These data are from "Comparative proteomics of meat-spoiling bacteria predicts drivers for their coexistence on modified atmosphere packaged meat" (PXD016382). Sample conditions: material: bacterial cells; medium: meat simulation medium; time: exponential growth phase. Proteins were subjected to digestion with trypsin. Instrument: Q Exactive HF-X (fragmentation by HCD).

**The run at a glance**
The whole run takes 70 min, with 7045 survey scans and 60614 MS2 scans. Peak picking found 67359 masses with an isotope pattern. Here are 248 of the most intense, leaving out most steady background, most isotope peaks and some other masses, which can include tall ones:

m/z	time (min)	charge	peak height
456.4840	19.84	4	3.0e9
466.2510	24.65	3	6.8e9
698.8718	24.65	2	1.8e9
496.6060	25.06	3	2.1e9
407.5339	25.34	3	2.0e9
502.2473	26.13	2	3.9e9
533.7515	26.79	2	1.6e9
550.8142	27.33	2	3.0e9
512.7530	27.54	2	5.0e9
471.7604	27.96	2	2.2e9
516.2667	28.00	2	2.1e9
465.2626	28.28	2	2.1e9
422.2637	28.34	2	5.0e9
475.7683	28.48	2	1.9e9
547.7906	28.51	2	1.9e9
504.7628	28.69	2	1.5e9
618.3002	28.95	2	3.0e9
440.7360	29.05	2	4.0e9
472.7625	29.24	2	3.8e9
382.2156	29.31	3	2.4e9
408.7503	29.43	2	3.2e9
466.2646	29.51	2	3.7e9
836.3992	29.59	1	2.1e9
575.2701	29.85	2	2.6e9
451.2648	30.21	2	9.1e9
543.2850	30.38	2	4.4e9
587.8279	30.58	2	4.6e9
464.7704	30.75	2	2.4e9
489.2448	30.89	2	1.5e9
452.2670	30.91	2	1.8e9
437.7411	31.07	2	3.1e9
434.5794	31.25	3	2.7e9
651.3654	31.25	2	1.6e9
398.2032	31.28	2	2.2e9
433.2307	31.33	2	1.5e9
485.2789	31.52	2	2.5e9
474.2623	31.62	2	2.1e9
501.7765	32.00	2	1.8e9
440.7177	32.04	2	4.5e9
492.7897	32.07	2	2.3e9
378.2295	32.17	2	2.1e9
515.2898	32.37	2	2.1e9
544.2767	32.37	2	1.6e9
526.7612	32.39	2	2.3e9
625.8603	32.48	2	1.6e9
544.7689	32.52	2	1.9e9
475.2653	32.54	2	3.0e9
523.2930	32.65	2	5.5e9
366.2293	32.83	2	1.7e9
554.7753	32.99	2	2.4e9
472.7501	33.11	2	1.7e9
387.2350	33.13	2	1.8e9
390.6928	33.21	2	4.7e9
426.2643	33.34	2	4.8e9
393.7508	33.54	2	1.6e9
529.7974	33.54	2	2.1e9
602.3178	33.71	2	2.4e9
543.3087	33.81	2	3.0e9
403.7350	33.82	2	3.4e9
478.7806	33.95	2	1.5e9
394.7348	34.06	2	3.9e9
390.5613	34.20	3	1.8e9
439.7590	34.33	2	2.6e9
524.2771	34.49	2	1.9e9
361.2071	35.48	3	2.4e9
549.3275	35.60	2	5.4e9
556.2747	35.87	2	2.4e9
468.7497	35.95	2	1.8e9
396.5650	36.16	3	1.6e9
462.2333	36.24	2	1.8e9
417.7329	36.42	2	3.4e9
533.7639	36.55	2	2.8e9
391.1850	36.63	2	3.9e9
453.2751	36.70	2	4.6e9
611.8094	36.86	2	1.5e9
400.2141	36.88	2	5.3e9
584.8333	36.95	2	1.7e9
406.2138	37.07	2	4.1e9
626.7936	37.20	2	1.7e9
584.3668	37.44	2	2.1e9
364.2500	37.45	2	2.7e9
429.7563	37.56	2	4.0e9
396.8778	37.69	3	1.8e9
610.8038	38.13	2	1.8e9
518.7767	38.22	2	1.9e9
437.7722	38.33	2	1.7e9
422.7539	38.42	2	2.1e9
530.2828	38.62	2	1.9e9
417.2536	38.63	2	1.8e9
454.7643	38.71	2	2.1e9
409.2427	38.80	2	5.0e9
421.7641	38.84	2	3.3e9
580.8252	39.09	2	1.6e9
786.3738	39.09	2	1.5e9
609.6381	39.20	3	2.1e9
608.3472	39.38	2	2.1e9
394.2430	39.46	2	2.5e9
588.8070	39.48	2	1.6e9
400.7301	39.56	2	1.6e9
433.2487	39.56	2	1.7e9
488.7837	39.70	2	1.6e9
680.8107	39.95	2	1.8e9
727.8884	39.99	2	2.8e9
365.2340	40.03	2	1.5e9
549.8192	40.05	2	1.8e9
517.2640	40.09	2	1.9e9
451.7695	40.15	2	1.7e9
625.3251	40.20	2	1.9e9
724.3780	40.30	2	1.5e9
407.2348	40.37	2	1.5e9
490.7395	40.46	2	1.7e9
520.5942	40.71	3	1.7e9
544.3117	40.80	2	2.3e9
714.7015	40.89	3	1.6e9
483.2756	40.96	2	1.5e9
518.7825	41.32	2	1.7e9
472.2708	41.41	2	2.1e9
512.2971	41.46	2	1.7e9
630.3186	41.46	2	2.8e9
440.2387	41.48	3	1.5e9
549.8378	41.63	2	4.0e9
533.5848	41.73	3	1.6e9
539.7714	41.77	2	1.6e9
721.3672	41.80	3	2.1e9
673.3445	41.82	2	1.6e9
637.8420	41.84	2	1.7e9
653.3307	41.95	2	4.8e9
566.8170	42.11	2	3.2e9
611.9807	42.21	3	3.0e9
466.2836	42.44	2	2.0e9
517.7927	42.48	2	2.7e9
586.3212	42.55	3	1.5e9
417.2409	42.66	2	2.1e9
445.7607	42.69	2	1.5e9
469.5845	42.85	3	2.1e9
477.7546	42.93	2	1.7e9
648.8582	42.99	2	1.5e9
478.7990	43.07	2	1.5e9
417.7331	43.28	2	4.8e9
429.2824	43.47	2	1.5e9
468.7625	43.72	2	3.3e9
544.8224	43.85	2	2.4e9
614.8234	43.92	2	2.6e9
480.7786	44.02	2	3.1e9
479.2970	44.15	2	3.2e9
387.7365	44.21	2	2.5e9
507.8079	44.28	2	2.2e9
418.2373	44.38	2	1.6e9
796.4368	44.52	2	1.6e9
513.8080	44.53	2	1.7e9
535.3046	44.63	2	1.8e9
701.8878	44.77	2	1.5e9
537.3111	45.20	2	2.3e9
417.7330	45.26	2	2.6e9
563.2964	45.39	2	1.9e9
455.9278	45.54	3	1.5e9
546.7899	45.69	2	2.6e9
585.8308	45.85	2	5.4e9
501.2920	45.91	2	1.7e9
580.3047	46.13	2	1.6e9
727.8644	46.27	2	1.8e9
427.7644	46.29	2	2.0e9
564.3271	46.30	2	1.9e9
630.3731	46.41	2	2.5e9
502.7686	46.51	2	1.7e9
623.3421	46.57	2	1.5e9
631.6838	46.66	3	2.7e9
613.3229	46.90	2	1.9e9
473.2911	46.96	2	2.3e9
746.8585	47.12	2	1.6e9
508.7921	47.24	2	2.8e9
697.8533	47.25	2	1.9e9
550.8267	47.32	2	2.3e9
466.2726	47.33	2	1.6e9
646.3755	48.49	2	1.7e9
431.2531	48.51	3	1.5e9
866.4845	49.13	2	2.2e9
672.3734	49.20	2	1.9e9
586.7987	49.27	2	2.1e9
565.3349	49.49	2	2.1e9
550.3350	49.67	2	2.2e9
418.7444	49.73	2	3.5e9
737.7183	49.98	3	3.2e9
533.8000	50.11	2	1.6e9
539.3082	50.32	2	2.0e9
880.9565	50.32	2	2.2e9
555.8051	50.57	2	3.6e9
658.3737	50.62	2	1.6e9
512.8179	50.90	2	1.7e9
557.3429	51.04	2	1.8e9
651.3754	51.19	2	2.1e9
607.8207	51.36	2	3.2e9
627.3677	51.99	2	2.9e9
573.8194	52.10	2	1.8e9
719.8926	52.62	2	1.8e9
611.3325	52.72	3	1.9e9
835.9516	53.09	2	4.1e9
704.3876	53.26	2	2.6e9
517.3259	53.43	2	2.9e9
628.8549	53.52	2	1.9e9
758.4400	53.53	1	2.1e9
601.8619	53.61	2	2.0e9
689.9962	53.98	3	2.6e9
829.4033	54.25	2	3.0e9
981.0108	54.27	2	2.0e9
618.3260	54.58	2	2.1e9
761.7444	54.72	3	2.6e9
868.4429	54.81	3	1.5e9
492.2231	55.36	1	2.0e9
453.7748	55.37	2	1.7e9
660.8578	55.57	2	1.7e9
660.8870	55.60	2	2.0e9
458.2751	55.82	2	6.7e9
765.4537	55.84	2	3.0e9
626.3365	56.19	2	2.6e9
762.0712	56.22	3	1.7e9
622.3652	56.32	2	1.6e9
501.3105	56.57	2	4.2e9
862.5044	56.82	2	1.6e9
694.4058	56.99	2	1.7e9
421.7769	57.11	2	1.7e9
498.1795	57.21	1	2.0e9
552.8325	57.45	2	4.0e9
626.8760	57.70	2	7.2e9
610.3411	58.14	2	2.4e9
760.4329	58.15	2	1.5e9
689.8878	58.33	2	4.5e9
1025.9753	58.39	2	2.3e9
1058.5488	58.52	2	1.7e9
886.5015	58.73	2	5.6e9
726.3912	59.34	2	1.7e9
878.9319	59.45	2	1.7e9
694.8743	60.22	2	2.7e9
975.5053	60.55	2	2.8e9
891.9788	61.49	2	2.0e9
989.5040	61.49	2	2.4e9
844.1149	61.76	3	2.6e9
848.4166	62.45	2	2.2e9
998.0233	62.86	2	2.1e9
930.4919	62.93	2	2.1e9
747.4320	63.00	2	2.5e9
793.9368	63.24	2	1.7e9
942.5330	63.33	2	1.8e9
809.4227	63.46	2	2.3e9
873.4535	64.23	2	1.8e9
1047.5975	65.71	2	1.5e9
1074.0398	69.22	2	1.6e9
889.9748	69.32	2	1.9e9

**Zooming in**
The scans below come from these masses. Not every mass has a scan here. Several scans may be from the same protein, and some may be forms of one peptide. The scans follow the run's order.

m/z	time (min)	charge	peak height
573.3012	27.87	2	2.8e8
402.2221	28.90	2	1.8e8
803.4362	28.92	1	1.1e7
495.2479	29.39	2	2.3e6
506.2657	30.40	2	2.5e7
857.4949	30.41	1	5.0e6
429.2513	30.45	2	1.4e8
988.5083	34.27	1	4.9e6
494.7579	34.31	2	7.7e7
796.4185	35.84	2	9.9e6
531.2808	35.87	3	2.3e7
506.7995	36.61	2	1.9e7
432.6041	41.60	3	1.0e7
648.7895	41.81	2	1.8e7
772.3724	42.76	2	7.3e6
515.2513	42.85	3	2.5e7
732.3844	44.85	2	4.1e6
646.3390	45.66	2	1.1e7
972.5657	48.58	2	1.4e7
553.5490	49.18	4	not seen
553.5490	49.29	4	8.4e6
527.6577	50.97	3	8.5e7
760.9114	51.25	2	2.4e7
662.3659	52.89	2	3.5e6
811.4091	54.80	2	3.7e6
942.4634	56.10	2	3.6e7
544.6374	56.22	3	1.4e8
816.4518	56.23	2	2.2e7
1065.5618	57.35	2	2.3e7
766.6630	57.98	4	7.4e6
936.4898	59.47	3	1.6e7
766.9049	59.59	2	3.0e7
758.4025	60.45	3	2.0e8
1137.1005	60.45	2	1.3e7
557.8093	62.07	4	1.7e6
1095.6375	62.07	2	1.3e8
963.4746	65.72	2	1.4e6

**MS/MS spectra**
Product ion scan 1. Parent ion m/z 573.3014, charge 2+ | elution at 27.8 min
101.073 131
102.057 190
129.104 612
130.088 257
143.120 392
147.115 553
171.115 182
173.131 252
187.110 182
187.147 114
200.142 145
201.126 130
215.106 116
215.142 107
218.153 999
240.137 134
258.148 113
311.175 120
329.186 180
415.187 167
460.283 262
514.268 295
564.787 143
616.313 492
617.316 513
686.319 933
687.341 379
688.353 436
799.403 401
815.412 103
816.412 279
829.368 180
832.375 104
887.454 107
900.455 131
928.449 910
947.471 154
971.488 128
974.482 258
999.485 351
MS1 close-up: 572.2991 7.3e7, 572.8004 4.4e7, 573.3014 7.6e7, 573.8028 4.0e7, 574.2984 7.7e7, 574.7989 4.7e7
Suggested sequence: RIEDGDIEAK (confident)
From: RNA polymerase sigma factor SigA (rpoD, A0A9Q3SYI3)
Ions assigned: 102.057 = immonium E | 129.104 = y1-18 | 130.088 = y1-17 | 147.115 = y1 | 200.142 = y2-18 | 201.126 = y2-17 | 218.153 = y2 | 329.186 = y3-18 | 415.187 = internal IEDG | 460.283 = y4 | 514.268 = b4 | 564.787 = parent-17(2+) | 686.319 = b6 | 799.403 = b7 | 900.455 = a8 | 928.449 = b8 | 971.488 = y9-18 | 999.485 = b9

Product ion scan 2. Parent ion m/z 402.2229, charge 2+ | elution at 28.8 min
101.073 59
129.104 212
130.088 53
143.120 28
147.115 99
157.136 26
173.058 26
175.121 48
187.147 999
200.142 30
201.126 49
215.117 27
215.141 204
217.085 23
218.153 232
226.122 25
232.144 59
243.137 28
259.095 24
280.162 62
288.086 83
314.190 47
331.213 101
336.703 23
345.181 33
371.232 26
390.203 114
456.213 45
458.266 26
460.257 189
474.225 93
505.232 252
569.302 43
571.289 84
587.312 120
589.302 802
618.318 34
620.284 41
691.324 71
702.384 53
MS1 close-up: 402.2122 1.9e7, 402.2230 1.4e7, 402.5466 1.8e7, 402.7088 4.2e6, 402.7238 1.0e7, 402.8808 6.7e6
Suggested sequence: TLEEVGR (confident)
From: RNA polymerase sigma factor SigA (rpoD, A0A9Q3SYI3)
Ions assigned: 175.121 = y1 | 187.147 = a2 | 215.117 = y2-17 | 215.141 = b2 | 232.144 = y2 | 243.137 = internal LE | 259.095 = internal EE | 314.190 = y3-17 | 331.213 = y3 | 460.257 = y4 | 571.289 = y5-18 | 589.302 = y5 | 702.384 = y6
Probably co-isolated: TDKELIDGDAK (3+), giving 147.115 = y1 | 217.085 = b2 | 218.153 = y2 | 345.181 = b3 | 390.203 = y4 | 474.225 = b4 | 505.232 = y5 | 587.312 = b5 | 618.318 = y6

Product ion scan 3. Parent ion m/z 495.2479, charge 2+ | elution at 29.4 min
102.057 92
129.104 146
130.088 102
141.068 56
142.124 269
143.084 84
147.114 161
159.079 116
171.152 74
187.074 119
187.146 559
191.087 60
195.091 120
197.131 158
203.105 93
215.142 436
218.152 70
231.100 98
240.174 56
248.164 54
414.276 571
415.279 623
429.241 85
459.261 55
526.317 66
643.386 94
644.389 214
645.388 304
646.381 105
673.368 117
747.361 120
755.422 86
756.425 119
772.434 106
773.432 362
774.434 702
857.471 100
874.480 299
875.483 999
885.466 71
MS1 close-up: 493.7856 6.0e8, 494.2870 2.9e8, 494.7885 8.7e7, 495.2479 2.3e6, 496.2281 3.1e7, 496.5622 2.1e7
Suggested sequence: IEDGDIEAK (probable)
From: RNA polymerase sigma factor SigA (rpoD, A0A9Q3SYI3)
Ions assigned: 102.057 = immonium E | 130.088 = y1-17 | 147.114 = y1 | 215.142 = a2 | 218.152 = y2 | 747.361 = y7

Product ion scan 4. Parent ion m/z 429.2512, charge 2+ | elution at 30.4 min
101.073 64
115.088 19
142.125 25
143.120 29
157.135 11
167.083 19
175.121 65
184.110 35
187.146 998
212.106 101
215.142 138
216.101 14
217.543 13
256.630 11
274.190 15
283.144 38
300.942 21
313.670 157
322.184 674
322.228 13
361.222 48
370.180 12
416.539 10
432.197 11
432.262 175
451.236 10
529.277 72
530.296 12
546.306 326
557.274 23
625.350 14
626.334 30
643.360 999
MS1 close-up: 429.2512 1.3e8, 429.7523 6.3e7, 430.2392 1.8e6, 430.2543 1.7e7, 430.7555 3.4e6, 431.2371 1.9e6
Suggested sequence: TLPNASVR (confident)
From: Cell shape-determining protein MreB (mreB, A0A9Q3T0A9)
Ions assigned: 175.121 = y1 | 184.110 = internal PN-28 | 187.146 = a2 | 212.106 = internal PN | 215.142 = b2 | 274.190 = y2 | 283.144 = internal PNA | 313.670 = y6-17(2+) | 322.184 = y6(2+) | 361.222 = y3 | 370.180 = internal PNAS | 432.262 = y4 | 529.277 = y5-17 | 546.306 = y5 | 625.350 = y6-18 | 626.334 = y6-17 | 643.360 = y6

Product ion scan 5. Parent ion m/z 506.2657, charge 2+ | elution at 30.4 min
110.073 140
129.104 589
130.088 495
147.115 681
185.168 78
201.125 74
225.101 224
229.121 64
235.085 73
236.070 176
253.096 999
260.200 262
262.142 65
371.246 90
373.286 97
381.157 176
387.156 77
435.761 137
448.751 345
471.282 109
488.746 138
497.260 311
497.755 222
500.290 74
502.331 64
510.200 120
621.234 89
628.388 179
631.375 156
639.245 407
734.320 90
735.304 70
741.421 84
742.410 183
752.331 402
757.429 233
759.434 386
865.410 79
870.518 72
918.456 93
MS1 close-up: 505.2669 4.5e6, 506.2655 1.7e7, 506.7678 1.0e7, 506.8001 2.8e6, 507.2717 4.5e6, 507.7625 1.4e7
Suggested sequence: DHQEELLK (confident)
From: Lactoylglutathione lyase (C122C_1655, A0ABM9V7U9)
Ions assigned: 110.073 = immonium H | 129.104 = y1-18 | 130.088 = y1-17 | 147.115 = y1 | 225.101 = a2 | 235.085 = b2-18 | 253.096 = b2 | 260.200 = y2 | 373.286 = y3 | 381.157 = b3 | 387.156 = internal QEE | 448.751 = y7(2+) | 497.260 = parent-18(2+) | 497.755 = parent-17(2+) | 502.331 = y4 | 510.200 = b4 | 621.234 = b5-18 | 631.375 = y5 | 639.245 = b5 | 734.320 = b6-18 | 735.304 = b6-17 | 741.421 = y6-18 | 742.410 = y6-17 | 752.331 = b6 | 759.434 = y6 | 865.410 = b7

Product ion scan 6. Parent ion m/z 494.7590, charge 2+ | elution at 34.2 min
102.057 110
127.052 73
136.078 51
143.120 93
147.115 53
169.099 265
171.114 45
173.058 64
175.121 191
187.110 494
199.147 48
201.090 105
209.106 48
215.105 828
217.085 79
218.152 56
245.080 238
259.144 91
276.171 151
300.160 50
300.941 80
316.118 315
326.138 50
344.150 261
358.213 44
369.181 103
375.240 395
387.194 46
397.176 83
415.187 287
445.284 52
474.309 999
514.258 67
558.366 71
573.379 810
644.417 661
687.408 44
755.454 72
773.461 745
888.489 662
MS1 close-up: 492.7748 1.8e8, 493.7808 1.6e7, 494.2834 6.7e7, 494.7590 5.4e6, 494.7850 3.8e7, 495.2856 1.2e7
Suggested sequence: GDEEINIAK (probable)
From: RNA polymerase sigma factor SigA (rpoD, A0A9Q3SYI3)
Ions assigned: 102.057 = immonium E | 147.115 = y1 | 173.058 = b2 | 218.152 = y2 | 445.284 = y4 | 558.366 = y5 | 687.408 = y6
Probably co-isolated: VDEAVVVTR (2+), giving 175.121 = y1 | 215.105 = b2 | 276.171 = y2 | 344.150 = b3 | 375.240 = y3 | 415.187 = b4 | 474.309 = y4 | 514.258 = b5 | 573.379 = y5 | 644.417 = y6 | 773.461 = y7 | 888.489 = y8

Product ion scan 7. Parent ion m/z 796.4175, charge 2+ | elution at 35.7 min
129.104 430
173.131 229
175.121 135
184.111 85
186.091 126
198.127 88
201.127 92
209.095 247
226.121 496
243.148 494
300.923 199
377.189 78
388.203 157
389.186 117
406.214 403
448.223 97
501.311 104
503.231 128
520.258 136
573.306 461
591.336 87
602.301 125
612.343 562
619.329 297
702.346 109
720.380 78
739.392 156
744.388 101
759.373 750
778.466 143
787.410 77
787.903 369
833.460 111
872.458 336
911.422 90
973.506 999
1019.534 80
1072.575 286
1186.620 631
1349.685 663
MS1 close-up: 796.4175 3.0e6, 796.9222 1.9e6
Suggested sequence: NKYNVTIGEPTAER (confident)
From: Cell shape-determining protein MreB (mreB, A0A9Q3T0A9)
Ions assigned: 173.131 = internal VT-28 | 175.121 = y1 | 201.127 = internal VT | 226.121 = b2-17 | 243.148 = b2 | 377.189 = internal YNV | 388.203 = b3-18 | 389.186 = b3-17 | 406.214 = b3 | 503.231 = b4-17 | 520.258 = b4 | 573.306 = y5 | 591.336 = a5 | 602.301 = b5-17 | 619.329 = b5 | 702.346 = y6 | 720.380 = b6 | 739.392 = y13(2+) | 759.373 = y7 | 787.410 = parent-18(2+) | 787.903 = parent-17(2+) | 833.460 = b7 | 872.458 = y8 | 973.506 = y9 | 1019.534 = b9 | 1072.575 = y10 | 1186.620 = y11 | 1349.685 = y12

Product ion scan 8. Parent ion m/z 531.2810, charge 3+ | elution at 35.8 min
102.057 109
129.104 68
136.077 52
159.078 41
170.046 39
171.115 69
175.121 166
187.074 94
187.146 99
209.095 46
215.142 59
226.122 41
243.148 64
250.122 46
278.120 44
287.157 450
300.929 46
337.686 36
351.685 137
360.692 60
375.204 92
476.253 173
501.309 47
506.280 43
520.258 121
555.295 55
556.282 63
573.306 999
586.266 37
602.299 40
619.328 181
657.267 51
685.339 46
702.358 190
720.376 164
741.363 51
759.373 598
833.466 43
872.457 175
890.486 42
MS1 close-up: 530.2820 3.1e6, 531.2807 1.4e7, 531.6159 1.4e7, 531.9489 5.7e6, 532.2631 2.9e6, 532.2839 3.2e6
The same neutral mass as scan 7, at another charge and at about the same time. Shared peaks include scan 7's b4, b5, b6, b7, y1, y5, y7 and y8.
Suggested sequence: NKYNVTIGEPTAER (confident)
From: Cell shape-determining protein MreB (mreB, A0A9Q3T0A9)
Ions assigned: 102.057 = immonium E | 136.077 = immonium Y | 159.078 = internal GE-28 | 171.115 = internal IG | 175.121 = y1 | 187.074 = internal GE | 187.146 = internal TI-28 | 215.142 = internal TI | 226.122 = b2-17 | 243.148 = b2 | 250.122 = internal YN-28 | 278.120 = internal YN | 287.157 = y5(2+) | 351.685 = b6-18(2+) | 360.692 = b6(2+) | 375.204 = y3 | 476.253 = y4 | 520.258 = b4 | 555.295 = y5-18 | 556.282 = y5-17 | 573.306 = y5 | 602.299 = b5-17 | 619.328 = b5 | 720.376 = b6 | 741.363 = y7-18 | 759.373 = y7 | 833.466 = b7 | 872.457 = y8 | 890.486 = b8

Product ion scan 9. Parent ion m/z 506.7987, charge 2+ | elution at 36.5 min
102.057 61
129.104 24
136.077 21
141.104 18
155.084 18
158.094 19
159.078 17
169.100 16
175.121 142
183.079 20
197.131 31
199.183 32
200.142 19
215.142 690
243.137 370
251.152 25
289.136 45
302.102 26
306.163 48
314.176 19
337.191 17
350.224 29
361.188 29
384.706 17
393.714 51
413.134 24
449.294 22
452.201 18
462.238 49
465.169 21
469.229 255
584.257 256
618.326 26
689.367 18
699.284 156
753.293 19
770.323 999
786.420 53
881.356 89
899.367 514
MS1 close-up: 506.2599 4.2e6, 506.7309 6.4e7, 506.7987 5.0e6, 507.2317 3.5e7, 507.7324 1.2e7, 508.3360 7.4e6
Suggested sequence: IIPATDINR (likely)
From: Lactoylglutathione lyase (C122C_1655, A0ABM9V7U9), if the peptide is right
Ions assigned: 158.094 = y1-17 | 175.121 = y1 | 199.183 = a2 | 384.706 = y7-18(2+) | 393.714 = y7(2+) | 618.326 = y5 | 689.367 = y6 | 786.420 = y7
Probably co-isolated: IEADDYMR (2+), giving 243.137 = b2 | 306.163 = y2 | 314.176 = b3 | 469.229 = y3 | 584.257 = y4 | 699.284 = y5 | 770.323 = y6 | 899.367 = y7

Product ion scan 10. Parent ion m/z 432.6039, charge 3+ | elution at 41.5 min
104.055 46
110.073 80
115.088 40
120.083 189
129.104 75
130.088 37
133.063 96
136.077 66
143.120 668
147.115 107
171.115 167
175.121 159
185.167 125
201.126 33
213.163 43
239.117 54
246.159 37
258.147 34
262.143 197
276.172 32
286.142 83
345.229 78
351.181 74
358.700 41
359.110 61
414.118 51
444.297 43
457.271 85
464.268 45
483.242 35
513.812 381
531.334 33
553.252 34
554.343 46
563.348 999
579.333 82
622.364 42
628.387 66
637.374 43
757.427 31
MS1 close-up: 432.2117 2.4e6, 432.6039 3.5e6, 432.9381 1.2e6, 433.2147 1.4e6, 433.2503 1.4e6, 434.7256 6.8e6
Suggested sequence: GIVLREPSVVAR (confident)
From: Cell shape-determining protein MreB (mreB, A0A9Q3T0A9)
Ions assigned: 143.120 = a2 | 171.115 = b2 | 175.121 = y1 | 185.167 = internal IV-28 | 213.163 = internal IV | 246.159 = y2 | 345.229 = y3 | 444.297 = y4 | 457.271 = y8(2+) | 513.812 = y9(2+) | 531.334 = y5 | 554.343 = y10-18(2+) | 563.348 = y10(2+) | 628.387 = y6 | 757.427 = y7

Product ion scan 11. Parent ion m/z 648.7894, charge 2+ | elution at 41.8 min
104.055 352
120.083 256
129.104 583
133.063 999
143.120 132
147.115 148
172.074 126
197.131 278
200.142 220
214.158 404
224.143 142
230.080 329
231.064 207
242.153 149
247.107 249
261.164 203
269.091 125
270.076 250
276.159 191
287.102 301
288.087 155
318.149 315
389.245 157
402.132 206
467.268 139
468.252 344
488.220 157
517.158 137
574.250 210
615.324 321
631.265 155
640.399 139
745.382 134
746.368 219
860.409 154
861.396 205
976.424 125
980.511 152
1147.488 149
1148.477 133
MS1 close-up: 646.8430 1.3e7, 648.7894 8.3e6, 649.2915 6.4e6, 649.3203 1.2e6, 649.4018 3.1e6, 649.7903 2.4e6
Suggested sequence: QLKDFMDDGNN (probable)
From: RNA polymerase sigma factor SigA (rpoD, A0A9Q3SYI3)
Ions assigned: 104.055 = immonium M | 120.083 = immonium F | 133.063 = y1 | 214.158 = a2 | 224.143 = b2-18 | 230.080 = y2-17 | 242.153 = b2 | 247.107 = y2 | 287.102 = y3-17 | 402.132 = y4-17 | 467.268 = b4-18 | 468.252 = b4-17 | 488.220 = b8-18(2+) | 517.158 = y5-17 | 574.250 = b10-17(2+) | 615.324 = b5-17 | 745.382 = b6-18 | 746.368 = b6-17 | 860.409 = b7-18 | 861.396 = b7-17 | 976.424 = b8-17 | 1147.488 = b10-17

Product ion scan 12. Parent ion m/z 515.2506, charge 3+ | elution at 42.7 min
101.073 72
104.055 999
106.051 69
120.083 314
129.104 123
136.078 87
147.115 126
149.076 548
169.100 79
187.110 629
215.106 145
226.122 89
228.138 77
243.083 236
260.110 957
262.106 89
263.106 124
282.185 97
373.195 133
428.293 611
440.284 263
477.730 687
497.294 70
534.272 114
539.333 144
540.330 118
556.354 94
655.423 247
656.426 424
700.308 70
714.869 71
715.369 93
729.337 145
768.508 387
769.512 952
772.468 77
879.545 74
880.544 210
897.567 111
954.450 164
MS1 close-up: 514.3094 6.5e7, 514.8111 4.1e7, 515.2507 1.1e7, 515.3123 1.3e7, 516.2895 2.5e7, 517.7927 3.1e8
Suggested sequence: DVFDLPQSGHESGR (probable)
From: Lactoylglutathione lyase (C122C_1655, A0ABM9V7U9)
Ions assigned: 101.073 = immonium Q | 120.083 = immonium F | 187.110 = a2 | 215.106 = b2 | 477.730 = y9(2+) | 534.272 = y10(2+) | 729.337 = y7 | 954.450 = y9
Probably co-isolated: MQIVQPALK (2+), giving 147.115 = y1 | 260.110 = b2 | 373.195 = b3 | 428.293 = y4 | 556.354 = y5 | 655.423 = y6 | 768.508 = y7

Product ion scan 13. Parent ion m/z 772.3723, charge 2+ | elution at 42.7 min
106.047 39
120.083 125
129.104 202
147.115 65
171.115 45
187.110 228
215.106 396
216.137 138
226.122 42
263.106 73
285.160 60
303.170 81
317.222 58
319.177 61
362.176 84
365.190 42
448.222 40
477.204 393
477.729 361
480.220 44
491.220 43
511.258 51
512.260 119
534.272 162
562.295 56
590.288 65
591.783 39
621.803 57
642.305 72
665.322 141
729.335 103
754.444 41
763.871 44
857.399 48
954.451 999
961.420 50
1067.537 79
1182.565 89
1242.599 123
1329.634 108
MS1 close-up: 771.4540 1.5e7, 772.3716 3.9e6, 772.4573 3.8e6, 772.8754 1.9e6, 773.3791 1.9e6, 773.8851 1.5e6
Same neutral mass as scan 12, at another charge and at about the same time. Recurring here: scan 12's b2, y7, y9, y9(2+) and y10(2+).
Suggested sequence: DVFDLPQSGHESGR (confident)
From: Lactoylglutathione lyase (C122C_1655, A0ABM9V7U9)
Ions assigned: 120.083 = immonium F | 187.110 = a2 | 215.106 = b2 | 226.122 = internal PQ | 263.106 = internal FD | 319.177 = y3 | 362.176 = b3 | 448.222 = y4 | 477.204 = b4 | 477.729 = y9(2+) | 534.272 = y10(2+) | 562.295 = a5 | 590.288 = b5 | 591.783 = y11(2+) | 642.305 = y6 | 665.322 = y12(2+) | 729.335 = y7 | 857.399 = y8 | 954.451 = y9 | 1067.537 = y10 | 1182.565 = y11 | 1329.634 = y12

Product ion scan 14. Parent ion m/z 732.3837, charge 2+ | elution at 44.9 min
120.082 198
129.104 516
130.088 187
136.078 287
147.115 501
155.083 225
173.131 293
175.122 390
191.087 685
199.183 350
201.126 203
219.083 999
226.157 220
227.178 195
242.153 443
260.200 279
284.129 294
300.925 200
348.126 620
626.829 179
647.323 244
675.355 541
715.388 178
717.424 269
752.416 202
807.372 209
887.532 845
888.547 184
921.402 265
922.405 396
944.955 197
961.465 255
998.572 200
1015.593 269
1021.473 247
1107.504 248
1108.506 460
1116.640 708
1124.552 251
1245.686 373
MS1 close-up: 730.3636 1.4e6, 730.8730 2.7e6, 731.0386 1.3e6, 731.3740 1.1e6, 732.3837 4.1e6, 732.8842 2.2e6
Suggested sequence: M[+15.9949]AETQGLENTLIK (confident)
From: Glyoxalase family protein (C122C_0040, A0ABM9V5B4)
Ions assigned: 129.104 = y1-18 | 130.088 = y1-17 | 147.115 = y1 | 155.083 = b2-64 | 191.087 = a2 | 199.183 = internal LI-28 | 219.083 = b2 | 227.178 = internal LI | 260.200 = y2 | 284.129 = b3-64 | 348.126 = b3 | 717.424 = y6 | 887.532 = y8 | 998.572 = y9-17 | 1015.593 = y9 | 1116.640 = y10 | 1245.686 = y11

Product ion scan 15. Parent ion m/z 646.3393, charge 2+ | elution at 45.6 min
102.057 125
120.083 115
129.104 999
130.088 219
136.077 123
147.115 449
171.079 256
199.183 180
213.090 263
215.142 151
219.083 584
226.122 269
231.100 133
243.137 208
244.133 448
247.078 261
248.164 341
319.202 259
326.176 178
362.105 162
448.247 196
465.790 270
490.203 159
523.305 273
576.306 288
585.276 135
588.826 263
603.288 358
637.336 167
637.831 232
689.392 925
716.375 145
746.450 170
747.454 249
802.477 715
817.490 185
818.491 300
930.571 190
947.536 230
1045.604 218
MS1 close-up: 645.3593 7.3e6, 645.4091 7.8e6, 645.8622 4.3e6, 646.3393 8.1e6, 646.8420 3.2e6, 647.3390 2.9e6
Suggested sequence: DMDKIIQEATK (confident)
From: Cell shape-determining protein MreB (mreB, A0A9Q3T0A9)
Ions assigned: 102.057 = immonium E | 129.104 = y1-18 | 130.088 = y1-17 | 147.115 = y1 | 219.083 = a2 | 244.133 = internal DK | 247.078 = b2 | 248.164 = y2 | 319.202 = y3 | 362.105 = b3 | 448.247 = y4 | 465.790 = y8(2+) | 490.203 = b4 | 523.305 = y9(2+) | 576.306 = y5 | 585.276 = b5-18 | 588.826 = y10(2+) | 603.288 = b5 | 637.336 = parent-18(2+) | 637.831 = parent-17(2+) | 689.392 = y6 | 716.375 = b6 | 802.477 = y7 | 930.571 = y8 | 1045.604 = y9

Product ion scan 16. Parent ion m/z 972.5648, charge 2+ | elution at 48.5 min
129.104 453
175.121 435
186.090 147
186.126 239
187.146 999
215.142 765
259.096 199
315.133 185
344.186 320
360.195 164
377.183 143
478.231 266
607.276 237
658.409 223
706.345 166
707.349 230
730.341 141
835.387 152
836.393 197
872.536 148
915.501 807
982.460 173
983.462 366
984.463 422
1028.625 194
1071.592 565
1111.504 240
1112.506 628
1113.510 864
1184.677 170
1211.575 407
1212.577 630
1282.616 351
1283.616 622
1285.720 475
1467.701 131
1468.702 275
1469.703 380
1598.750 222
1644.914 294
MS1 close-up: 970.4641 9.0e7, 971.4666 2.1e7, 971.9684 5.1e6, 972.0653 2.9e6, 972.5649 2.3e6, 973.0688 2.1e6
Suggested sequence: IGKPYVTIGVPSGVTAVER at M+1 (probable)
From: Cell shape-determining protein MreB (mreB, A0A9Q3T0A9)
Ions assigned: 175.121 = y1 | 360.195 = internal PYV | 872.536 = b8 | 915.501 = y9 | 1028.625 = b10 | 1071.592 = y11 | 1184.677 = y12 | 1285.720 = y13 | 1644.914 = y16

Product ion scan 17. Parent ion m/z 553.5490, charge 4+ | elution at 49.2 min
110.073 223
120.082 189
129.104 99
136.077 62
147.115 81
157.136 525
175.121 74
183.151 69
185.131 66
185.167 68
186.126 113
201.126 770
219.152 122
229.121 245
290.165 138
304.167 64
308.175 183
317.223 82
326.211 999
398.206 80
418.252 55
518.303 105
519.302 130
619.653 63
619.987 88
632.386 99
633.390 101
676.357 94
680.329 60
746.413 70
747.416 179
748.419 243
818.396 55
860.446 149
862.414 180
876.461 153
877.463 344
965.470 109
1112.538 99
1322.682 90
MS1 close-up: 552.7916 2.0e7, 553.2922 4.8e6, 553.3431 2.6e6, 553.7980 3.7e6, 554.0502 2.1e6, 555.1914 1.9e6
Suggested sequence: AIGIHPDGKPIFFEEQDGLK (probable)
From: Glyoxalase family protein (C122C_0040, A0ABM9V5B4)
Ions assigned: 110.073 = immonium H | 120.082 = immonium F | 129.104 = y1-18 | 147.115 = y1 | 157.136 = a2 | 185.131 = b2 | 308.175 = internal GIH | 317.223 = y3 | 398.206 = internal PDGK | 619.653 = y16(3+) | 619.987 = y16(3+) 13C | 676.357 = y18(3+) | 818.396 = y7 | 860.446 = y15(2+) | 965.470 = y8 | 1112.538 = y9 | 1322.682 = y11

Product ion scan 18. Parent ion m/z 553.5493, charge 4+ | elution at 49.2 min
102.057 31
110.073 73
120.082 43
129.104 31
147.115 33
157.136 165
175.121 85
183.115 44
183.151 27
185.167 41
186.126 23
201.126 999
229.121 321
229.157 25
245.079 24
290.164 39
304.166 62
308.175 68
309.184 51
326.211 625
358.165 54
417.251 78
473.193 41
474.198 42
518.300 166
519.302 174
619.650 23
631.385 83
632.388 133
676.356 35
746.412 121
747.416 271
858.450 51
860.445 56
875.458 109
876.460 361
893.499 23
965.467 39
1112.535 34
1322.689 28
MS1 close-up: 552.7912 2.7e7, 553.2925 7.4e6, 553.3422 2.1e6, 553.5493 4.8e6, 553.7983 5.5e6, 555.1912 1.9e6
The same precursor as scan 17 and at about the same time. Recurring here: that scan's y1, y8, y9, y11, y15(2+), y16(3+) and y18(3+).
Suggested sequence: AIGIHPDGKPIFFEEQDGLK (probable)
From: Glyoxalase family protein (C122C_0040, A0ABM9V5B4)
Ions assigned: 102.057 = immonium E | 110.073 = immonium H | 120.082 = immonium F | 129.104 = y1-18 | 147.115 = y1 | 157.136 = a2 | 619.650 = y16(3+) | 676.356 = y18(3+) | 860.445 = y15(2+) | 965.467 = y8 | 1112.535 = y9 | 1322.689 = y11
Probably co-isolated: DLEDLTLER (2+), giving 175.121 = y1 | 229.121 = b2 | 304.166 = y2 | 358.165 = b3 | 417.251 = y3 | 473.193 = b4 | 518.300 = y4 | 631.385 = y5 | 746.412 = y6 | 875.458 = y7

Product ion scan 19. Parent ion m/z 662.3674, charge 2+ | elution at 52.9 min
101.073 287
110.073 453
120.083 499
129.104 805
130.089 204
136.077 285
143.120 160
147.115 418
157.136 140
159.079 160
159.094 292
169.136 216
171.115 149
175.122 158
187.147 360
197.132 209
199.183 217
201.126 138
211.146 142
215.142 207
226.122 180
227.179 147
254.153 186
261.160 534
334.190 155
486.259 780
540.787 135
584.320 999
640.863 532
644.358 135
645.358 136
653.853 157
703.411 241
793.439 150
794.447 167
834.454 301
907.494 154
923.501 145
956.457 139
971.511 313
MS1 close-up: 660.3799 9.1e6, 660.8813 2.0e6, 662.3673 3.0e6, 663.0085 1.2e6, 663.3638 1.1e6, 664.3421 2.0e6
Suggested sequence: [+43.0058]-IPVHMVETINK (likely)
From: RNA polymerase sigma factor SigA (rpoD, A0A9Q3SYI3), if the peptide is right
Ions assigned: 110.073 = immonium H | 129.104 = a1 | 130.089 = y1-17 | 147.115 = y1 | 169.136 = internal PV-28 | 187.147 = internal TI-28 | 197.132 = internal PV | 215.142 = internal TI | 254.153 = b2 | 261.160 = y2 | 334.190 = internal PVH | 486.259 = y8(2+) | 584.320 = y10(2+) | 653.853 = parent-17(2+) | 703.411 = y6 | 834.454 = y7 | 971.511 = y8

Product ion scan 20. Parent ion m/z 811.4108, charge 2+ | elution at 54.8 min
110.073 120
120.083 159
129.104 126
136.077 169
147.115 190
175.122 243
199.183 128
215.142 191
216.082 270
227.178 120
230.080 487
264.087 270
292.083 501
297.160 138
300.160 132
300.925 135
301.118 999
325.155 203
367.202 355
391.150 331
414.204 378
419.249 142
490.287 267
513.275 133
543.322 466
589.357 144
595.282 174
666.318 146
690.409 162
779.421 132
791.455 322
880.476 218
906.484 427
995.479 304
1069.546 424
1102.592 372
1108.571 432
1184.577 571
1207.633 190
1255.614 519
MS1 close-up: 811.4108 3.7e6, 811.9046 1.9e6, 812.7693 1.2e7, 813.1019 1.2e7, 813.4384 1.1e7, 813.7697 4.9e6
Suggested sequence: D[-18.0106]GVIADYDTTVAMIR (probable)
From: Cell shape-determining protein MreB (mreB, A0A9Q3T0A9)
Ions assigned: 136.077 = immonium Y | 175.122 = y1 | 300.160 = internal IAD | 367.202 = b4 | 419.249 = y3 | 490.287 = y4 | 589.357 = y5 | 690.409 = y6 | 791.455 = y7 | 906.484 = y8 | 1069.546 = y9 | 1184.577 = y10 | 1255.614 = y11

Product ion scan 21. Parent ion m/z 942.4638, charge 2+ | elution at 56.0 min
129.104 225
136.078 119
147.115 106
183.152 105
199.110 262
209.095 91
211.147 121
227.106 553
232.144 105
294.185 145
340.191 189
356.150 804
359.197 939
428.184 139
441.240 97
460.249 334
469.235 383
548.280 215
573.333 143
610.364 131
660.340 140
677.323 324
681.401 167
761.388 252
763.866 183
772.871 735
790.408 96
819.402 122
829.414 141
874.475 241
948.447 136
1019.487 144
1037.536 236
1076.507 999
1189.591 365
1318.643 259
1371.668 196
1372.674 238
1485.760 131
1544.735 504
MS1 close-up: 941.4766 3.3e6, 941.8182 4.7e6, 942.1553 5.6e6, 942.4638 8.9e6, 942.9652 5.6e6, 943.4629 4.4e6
Suggested sequence: EPLPEEIGAEMDLTPDK (confident)
From: RNA polymerase sigma factor SigA (rpoD, A0A9Q3SYI3)
Ions assigned: 129.104 = y1-18 | 147.115 = y1 | 183.152 = internal PL-28 | 199.110 = a2 | 209.095 = b2-18 | 211.147 = internal PL | 227.106 = b2 | 340.191 = b3 | 356.150 = internal PEE | 359.197 = y3 | 460.249 = y4 | 469.235 = internal LPEE | 548.280 = b5-18 | 573.333 = y5 | 677.323 = b6-18 | 763.866 = y14-18(2+) | 772.871 = y14(2+) | 790.408 = b7-18 | 819.402 = y7 | 829.414 = y15(2+) | 948.447 = y8 | 1019.487 = y9 | 1076.507 = y10 | 1189.591 = y11 | 1318.643 = y12 | 1544.735 = y14

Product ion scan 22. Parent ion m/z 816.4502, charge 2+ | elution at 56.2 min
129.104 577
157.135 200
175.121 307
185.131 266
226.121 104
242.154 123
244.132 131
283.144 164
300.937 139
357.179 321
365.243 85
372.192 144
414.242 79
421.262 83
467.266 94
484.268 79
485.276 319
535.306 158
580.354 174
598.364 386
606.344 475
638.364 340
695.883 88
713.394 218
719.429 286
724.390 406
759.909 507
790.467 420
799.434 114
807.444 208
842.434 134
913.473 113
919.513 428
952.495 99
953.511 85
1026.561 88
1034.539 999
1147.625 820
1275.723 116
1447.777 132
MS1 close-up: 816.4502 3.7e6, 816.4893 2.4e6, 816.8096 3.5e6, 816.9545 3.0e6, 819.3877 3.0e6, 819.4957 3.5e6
Suggested sequence: IAGDKLDEAIANFVR (confident)
From: Cell shape-determining protein MreB (mreB, A0A9Q3T0A9)
Ions assigned: 157.135 = a2 | 175.121 = y1 | 185.131 = b2 | 242.154 = b3 | 244.132 = internal DK | 357.179 = b4 | 372.192 = internal AGDK | 414.242 = internal GDKL | 421.262 = y3 | 467.266 = b5-18 | 485.276 = b5 | 535.306 = y4 | 580.354 = b6-18 | 598.364 = b6 | 606.344 = y5 | 638.364 = y11(2+) | 695.883 = y12(2+) | 713.394 = b7 | 719.429 = y6 | 724.390 = y13(2+) | 759.909 = y14(2+) | 790.467 = y7 | 807.444 = parent-18(2+) | 842.434 = b8 | 913.473 = b9 | 919.513 = y8 | 1026.561 = b10 | 1034.539 = y9 | 1147.625 = y10 | 1275.723 = y11 | 1447.777 = y13

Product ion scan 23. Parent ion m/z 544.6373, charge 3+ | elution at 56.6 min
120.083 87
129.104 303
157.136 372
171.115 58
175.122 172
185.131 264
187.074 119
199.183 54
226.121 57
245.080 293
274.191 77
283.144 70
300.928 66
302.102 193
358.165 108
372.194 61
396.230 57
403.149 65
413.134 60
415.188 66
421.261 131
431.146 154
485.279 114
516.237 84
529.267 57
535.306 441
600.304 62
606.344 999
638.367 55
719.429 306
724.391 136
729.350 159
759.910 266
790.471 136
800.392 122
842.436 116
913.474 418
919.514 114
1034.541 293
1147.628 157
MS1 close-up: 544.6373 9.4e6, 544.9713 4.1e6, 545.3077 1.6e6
Same neutral mass as scan 22, at another charge and at about the same time. Shared peaks include scan 22's y6, y7, y8, y9, y10, y11(2+), y13(2+) and y14(2+).
Suggested sequence: IAGDKLDEAIANFVR (confident)
From: Cell shape-determining protein MreB (mreB, A0A9Q3T0A9)
Ions assigned: 120.083 = immonium F | 157.136 = a2 | 175.122 = y1 | 185.131 = b2 | 245.080 = internal DE | 274.191 = y2 | 358.165 = internal LDE | 372.194 = internal AGDK | 421.261 = y3 | 485.279 = b5 | 535.306 = y4 | 606.344 = y5 | 638.367 = y11(2+) | 719.429 = y6 | 724.391 = y13(2+) | 759.910 = y14(2+) | 790.471 = y7 | 842.436 = b8 | 913.474 = b9 | 919.514 = y8 | 1034.541 = y9 | 1147.628 = y10

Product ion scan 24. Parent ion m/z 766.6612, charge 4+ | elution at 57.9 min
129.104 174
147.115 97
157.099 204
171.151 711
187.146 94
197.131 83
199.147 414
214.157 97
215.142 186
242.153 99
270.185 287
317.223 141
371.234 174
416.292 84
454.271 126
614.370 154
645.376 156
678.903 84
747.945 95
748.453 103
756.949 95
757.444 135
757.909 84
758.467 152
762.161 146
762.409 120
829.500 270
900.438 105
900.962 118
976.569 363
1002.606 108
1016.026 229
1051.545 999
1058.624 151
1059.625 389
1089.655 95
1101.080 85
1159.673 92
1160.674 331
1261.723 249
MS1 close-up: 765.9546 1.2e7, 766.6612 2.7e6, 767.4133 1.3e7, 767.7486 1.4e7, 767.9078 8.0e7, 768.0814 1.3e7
Suggested sequence: not identified

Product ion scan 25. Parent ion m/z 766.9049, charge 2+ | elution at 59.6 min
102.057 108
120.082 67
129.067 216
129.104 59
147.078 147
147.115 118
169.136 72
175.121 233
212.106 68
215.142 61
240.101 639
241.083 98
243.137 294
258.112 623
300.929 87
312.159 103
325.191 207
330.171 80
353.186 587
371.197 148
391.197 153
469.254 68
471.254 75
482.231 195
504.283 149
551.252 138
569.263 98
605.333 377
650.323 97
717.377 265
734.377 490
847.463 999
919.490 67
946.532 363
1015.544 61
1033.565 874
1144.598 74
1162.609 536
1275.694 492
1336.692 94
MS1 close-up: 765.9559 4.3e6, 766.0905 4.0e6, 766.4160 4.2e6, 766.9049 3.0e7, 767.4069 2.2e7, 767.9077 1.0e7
Suggested sequence: EQLESVLETLTDR (confident)
From: RNA polymerase sigma factor SigA (rpoD, A0A9Q3SYI3)
Ions assigned: 102.057 = a1 | 175.121 = y1 | 215.142 = internal TL | 240.101 = b2-18 | 241.083 = b2-17 | 243.137 = internal LE | 258.112 = b2 | 312.159 = internal LES-18 | 330.171 = internal LES | 353.186 = b3-18 | 371.197 = b3 | 391.197 = y3 | 482.231 = b4-18 | 504.283 = y4 | 569.263 = b5-18 | 605.333 = y5 | 734.377 = y6 | 847.463 = y7 | 946.532 = y8 | 1033.565 = y9 | 1144.598 = y10-18 | 1162.609 = y10 | 1275.694 = y11

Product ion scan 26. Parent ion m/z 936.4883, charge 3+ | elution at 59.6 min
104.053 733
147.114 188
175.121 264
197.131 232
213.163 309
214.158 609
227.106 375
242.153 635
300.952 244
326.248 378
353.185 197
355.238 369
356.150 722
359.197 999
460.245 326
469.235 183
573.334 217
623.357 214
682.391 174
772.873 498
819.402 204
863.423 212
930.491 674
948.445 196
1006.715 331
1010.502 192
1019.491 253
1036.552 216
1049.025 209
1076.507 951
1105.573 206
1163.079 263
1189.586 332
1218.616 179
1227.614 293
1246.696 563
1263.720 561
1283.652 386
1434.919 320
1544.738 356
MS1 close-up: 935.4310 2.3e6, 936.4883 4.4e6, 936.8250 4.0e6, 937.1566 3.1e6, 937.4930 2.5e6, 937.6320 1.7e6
Compared with scan 21, the neutral mass is about 923.53 Da heavier. Recurring here: that scan's y5, y7, y8, y9, y10, y11, y14 and y14(2+). Moved by the same mass: that scan's b3 to 1263.720 (b11 here).
Suggested sequence: QLLQDLGREPLPEEIGAEMDLTPDK (confident)
From: RNA polymerase sigma factor SigA (rpoD, A0A9Q3SYI3)
Ions assigned: 104.053 = immonium M | 147.114 = y1 | 214.158 = a2 | 227.106 = internal EP | 242.153 = b2 | 355.238 = b3 | 356.150 = internal PEE | 359.197 = y3 | 460.245 = y4 | 469.235 = internal LPEE | 573.334 = y5 | 623.357 = b11-18(2+) | 772.873 = y14(2+) | 819.402 = y7 | 948.445 = y8 | 1019.491 = y9 | 1036.552 = b9-17 | 1049.025 = y19(2+) | 1076.507 = y10 | 1105.573 = y20(2+) | 1163.079 = y21(2+) | 1189.586 = y11 | 1246.696 = b11-17 | 1263.720 = b11 | 1283.652 = y23(2+) | 1544.738 = y14

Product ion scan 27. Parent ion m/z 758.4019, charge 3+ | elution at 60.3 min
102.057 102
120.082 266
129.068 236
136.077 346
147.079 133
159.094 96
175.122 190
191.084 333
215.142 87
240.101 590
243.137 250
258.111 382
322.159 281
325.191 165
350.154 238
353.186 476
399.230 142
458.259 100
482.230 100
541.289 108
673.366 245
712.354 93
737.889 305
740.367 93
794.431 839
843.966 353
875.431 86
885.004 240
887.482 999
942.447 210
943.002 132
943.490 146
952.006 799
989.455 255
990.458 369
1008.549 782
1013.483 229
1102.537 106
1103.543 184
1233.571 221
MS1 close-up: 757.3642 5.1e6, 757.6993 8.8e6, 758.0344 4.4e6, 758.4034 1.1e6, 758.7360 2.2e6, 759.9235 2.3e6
Suggested sequence: EQLESVLETLTDREENVLR (confident)
From: RNA polymerase sigma factor SigA (rpoD, A0A9Q3SYI3)
Ions assigned: 102.057 = a1 | 175.122 = y1 | 215.142 = internal TL | 240.101 = b2-18 | 243.137 = internal LE | 258.111 = b2 | 353.186 = b3-18 | 458.259 = y7(2+) | 482.230 = b4-18 | 673.366 = y11(2+) | 737.889 = y12(2+) | 794.431 = y13(2+) | 843.966 = y14(2+) | 887.482 = y15(2+) | 943.002 = y16-18(2+) | 943.490 = y16-17(2+) | 952.006 = y16(2+) | 1008.549 = y17(2+)
Probably co-isolated: GLIGYATEFMSATR (2+), giving 712.354 = y6 | 942.447 = y8 | 1013.483 = y9 | 1233.571 = y11

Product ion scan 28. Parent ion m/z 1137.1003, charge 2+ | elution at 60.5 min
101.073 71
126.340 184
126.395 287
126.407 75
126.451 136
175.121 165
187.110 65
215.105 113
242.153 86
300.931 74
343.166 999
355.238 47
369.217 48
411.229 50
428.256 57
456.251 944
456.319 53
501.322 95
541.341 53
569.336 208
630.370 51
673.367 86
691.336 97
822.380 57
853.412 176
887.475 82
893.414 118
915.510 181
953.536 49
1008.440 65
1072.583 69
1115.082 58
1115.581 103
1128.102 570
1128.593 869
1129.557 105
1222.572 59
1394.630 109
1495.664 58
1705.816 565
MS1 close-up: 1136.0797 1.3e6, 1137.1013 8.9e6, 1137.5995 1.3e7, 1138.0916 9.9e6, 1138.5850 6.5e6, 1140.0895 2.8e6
Same neutral mass as scan 27, in a different charge state and at about the same time. Recurring here: that scan's y1, y11(2+) and y15(2+).
Suggested sequence: EQLESVLETLTDREENVLR (probable)
From: RNA polymerase sigma factor SigA (rpoD, A0A9Q3SYI3)
Ions assigned: 101.073 = immonium Q | 175.121 = y1 | 343.166 = internal ENV | 456.251 = internal ENVL | 501.322 = y4 | 630.370 = y5 | 673.367 = y11(2+) | 887.475 = y15(2+) | 915.510 = y7 | 1072.583 = y18(2+) | 1128.102 = parent-18(2+) | 1128.593 = parent-17(2+)

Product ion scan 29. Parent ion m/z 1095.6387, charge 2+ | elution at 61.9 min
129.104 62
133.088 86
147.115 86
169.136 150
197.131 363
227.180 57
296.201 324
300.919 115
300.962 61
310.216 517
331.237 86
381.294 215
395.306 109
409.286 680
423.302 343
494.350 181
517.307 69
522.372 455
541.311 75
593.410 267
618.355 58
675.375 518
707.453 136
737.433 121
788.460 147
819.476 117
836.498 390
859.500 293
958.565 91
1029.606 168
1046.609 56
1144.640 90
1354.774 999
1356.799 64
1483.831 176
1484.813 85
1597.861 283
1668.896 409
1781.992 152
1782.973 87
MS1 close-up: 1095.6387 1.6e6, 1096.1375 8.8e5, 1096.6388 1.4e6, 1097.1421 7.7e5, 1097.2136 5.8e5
Suggested sequence: VPVLIANEPLDAVAIGTGEALK (confident)
From: Cell shape-determining protein MreB (mreB, A0A9Q3T0A9)
Ions assigned: 129.104 = y1-18 | 147.115 = y1 | 169.136 = a2 | 197.131 = b2 | 227.180 = internal LI | 296.201 = b3 | 310.216 = internal PVL | 331.237 = y3 | 381.294 = a4 | 409.286 = b4 | 423.302 = internal PVLI | 517.307 = y5 | 522.372 = b5 | 593.410 = b6 | 618.355 = y6 | 675.375 = y7 | 707.453 = b7 | 788.460 = y8 | 819.476 = b8-17 | 836.498 = b8 | 859.500 = y9 | 958.565 = y10 | 1029.606 = y11 | 1144.640 = y12 | 1354.774 = y14 | 1483.831 = y15 | 1597.861 = y16 | 1668.896 = y17 | 1781.992 = y18

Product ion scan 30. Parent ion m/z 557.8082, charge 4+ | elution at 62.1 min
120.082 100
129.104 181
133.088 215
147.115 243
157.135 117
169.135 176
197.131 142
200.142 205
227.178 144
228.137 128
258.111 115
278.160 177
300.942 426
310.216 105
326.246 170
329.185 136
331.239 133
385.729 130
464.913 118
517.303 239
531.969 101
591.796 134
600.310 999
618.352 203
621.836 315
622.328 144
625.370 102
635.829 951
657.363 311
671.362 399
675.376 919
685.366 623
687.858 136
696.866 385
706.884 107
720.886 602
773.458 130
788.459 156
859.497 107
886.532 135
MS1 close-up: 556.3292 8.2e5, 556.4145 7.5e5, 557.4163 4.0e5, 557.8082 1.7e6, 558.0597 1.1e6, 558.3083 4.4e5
Suggested sequence: VPVLIANEPLDAVAIGTGEALK + a calcium ion in place of two protons (+37.947 Da) (site open) (possible)
From: Cell shape-determining protein MreB (mreB, A0A9Q3T0A9), if the peptide is right
Ions assigned: 129.104 = y1-18 | 147.115 = y1 | 169.135 = a2 | 197.131 = b2 | 258.111 = internal GEA | 310.216 = internal PVL | 326.246 = internal VLI | 329.185 = y7-18(2+) | 331.239 = y3 | 385.729 = y8-18(2+) | 517.303 = y5 | 591.796 = y12(2+) | 618.352 = y6 | 657.363 = y7-18 | 675.376 = y7 | 687.858 = y14-18(2+) | 696.866 = y14(2+) | 788.459 = y8 | 859.497 = y9

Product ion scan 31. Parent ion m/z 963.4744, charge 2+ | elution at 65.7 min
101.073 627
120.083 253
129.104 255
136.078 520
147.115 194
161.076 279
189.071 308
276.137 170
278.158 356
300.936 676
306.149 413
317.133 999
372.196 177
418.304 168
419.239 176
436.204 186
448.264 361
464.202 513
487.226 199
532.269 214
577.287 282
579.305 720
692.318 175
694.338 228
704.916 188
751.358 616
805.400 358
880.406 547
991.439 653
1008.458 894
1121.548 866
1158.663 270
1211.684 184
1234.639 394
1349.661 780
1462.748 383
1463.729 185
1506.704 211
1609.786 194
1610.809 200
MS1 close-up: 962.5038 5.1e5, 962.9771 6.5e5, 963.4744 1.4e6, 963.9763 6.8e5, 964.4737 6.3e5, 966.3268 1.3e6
Suggested sequence: GMQFLDLIQEGN[+0.9840]MGLMK (confident)
From: RNA polymerase sigma factor SigA (rpoD, A0A9Q3SYI3)
Ions assigned: 101.073 = immonium Q | 120.083 = immonium F | 129.104 = y1-18 | 147.115 = y1 | 161.076 = a2 | 189.071 = b2 | 276.137 = internal QF | 278.158 = y2 | 317.133 = b3 | 436.204 = a4 | 448.264 = y4 | 464.202 = b4 | 577.287 = b5 | 579.305 = y5 | 692.318 = b6 | 694.338 = y6 | 751.358 = y7 | 805.400 = b7 | 880.406 = y8 | 991.439 = y9-17 | 1008.458 = y9 | 1121.548 = y10 | 1234.639 = y11 | 1349.661 = y12 | 1462.748 = y13

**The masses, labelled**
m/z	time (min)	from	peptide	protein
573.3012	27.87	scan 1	RIEDGDIEAK	rpoD
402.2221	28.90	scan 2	TLEEVGR	rpoD
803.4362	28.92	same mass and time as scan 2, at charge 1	TLEEVGR	rpoD
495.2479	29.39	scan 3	IEDGDIEAK	rpoD
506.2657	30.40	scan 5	DHQEELLK	Lactoylglutathione lyase (A0ABM9V7U9)
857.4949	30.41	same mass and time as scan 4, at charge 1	TLPNASVR	mreB
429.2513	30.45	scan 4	TLPNASVR	mreB
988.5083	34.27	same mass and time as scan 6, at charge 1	GDEEINIAK	rpoD
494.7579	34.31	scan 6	GDEEINIAK	rpoD
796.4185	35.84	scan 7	NKYNVTIGEPTAER	mreB
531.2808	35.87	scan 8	NKYNVTIGEPTAER	mreB
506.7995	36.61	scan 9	IIPATDINR (uncertain)	Lactoylglutathione lyase (A0ABM9V7U9), if the peptide is right
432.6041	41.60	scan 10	GIVLREPSVVAR	mreB
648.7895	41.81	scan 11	QLKDFMDDGNN	rpoD
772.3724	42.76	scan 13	DVFDLPQSGHESGR	Lactoylglutathione lyase (A0ABM9V7U9)
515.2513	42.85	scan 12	DVFDLPQSGHESGR	Lactoylglutathione lyase (A0ABM9V7U9)
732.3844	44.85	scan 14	M[+15.9949]AETQGLENTLIK	Glyoxalase family protein (A0ABM9V5B4)
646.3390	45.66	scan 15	DMDKIIQEATK	mreB
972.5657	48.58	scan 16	IGKPYVTIGVPSGVTAVER at M+1	mreB
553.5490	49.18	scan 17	AIGIHPDGKPIFFEEQDGLK	Glyoxalase family protein (A0ABM9V5B4)
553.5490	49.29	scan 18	AIGIHPDGKPIFFEEQDGLK	Glyoxalase family protein (A0ABM9V5B4)
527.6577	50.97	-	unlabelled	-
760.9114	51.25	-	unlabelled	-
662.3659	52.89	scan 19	[+43.0058]-IPVHMVETINK (uncertain)	rpoD, if the peptide is right
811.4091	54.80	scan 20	D[-18.0106]GVIADYDTTVAMIR	mreB
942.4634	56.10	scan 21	EPLPEEIGAEMDLTPDK	rpoD
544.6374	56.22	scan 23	IAGDKLDEAIANFVR	mreB
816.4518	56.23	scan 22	IAGDKLDEAIANFVR	mreB
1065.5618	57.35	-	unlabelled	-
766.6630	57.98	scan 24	unlabelled	-
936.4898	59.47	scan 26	QLLQDLGREPLPEEIGAEMDLTPDK	rpoD
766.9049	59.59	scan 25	EQLESVLETLTDR	rpoD
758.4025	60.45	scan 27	EQLESVLETLTDREENVLR	rpoD
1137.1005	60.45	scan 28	EQLESVLETLTDREENVLR	rpoD
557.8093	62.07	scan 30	VPVLIANEPLDAVAIGTGEALK and a calcium ion in place of two protons (+37.947 Da), position not fixed by the fragments (only a guess)	mreB, if the peptide is right
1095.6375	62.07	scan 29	VPVLIANEPLDAVAIGTGEALK	mreB
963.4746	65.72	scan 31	GMQFLDLIQEGN[+0.9840]MGLMK	rpoD

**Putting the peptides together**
- Scans 1, 2, 3, 6, 11, 21, 25, 26, 27, 28 and 31: 10 peptides of RNA polymerase sigma factor SigA (rpoD, A0A9Q3SYI3). These scans cover residues 174-192, 214-230, 285-309, 358-376, 388-394 and 422-432 of its 432 residues. Scan 19 may belong here too.
- Scans 4, 7, 8, 10, 15, 16, 20, 22, 23 and 29: 8 peptides of Cell shape-determining protein MreB (mreB, A0A9Q3T0A9). These scans cover residues 27-38, 71-85, 96-114, 180-208, 223-230 and 295-327 of its 335 residues. Scan 30 may belong here too.
- Scans 5, 12 and 13: 2 peptides of Lactoylglutathione lyase (C122C_1655, A0ABM9V7U9). These scans cover residues 25-38 and 64-71 of its 110 residues. Scan 9 may belong here too.
- Scans 14, 17 and 18: 2 peptides of Glyoxalase family protein (C122C_0040, A0ABM9V5B4). These scans cover residues 47-59 and 111-130 of its 160 residues.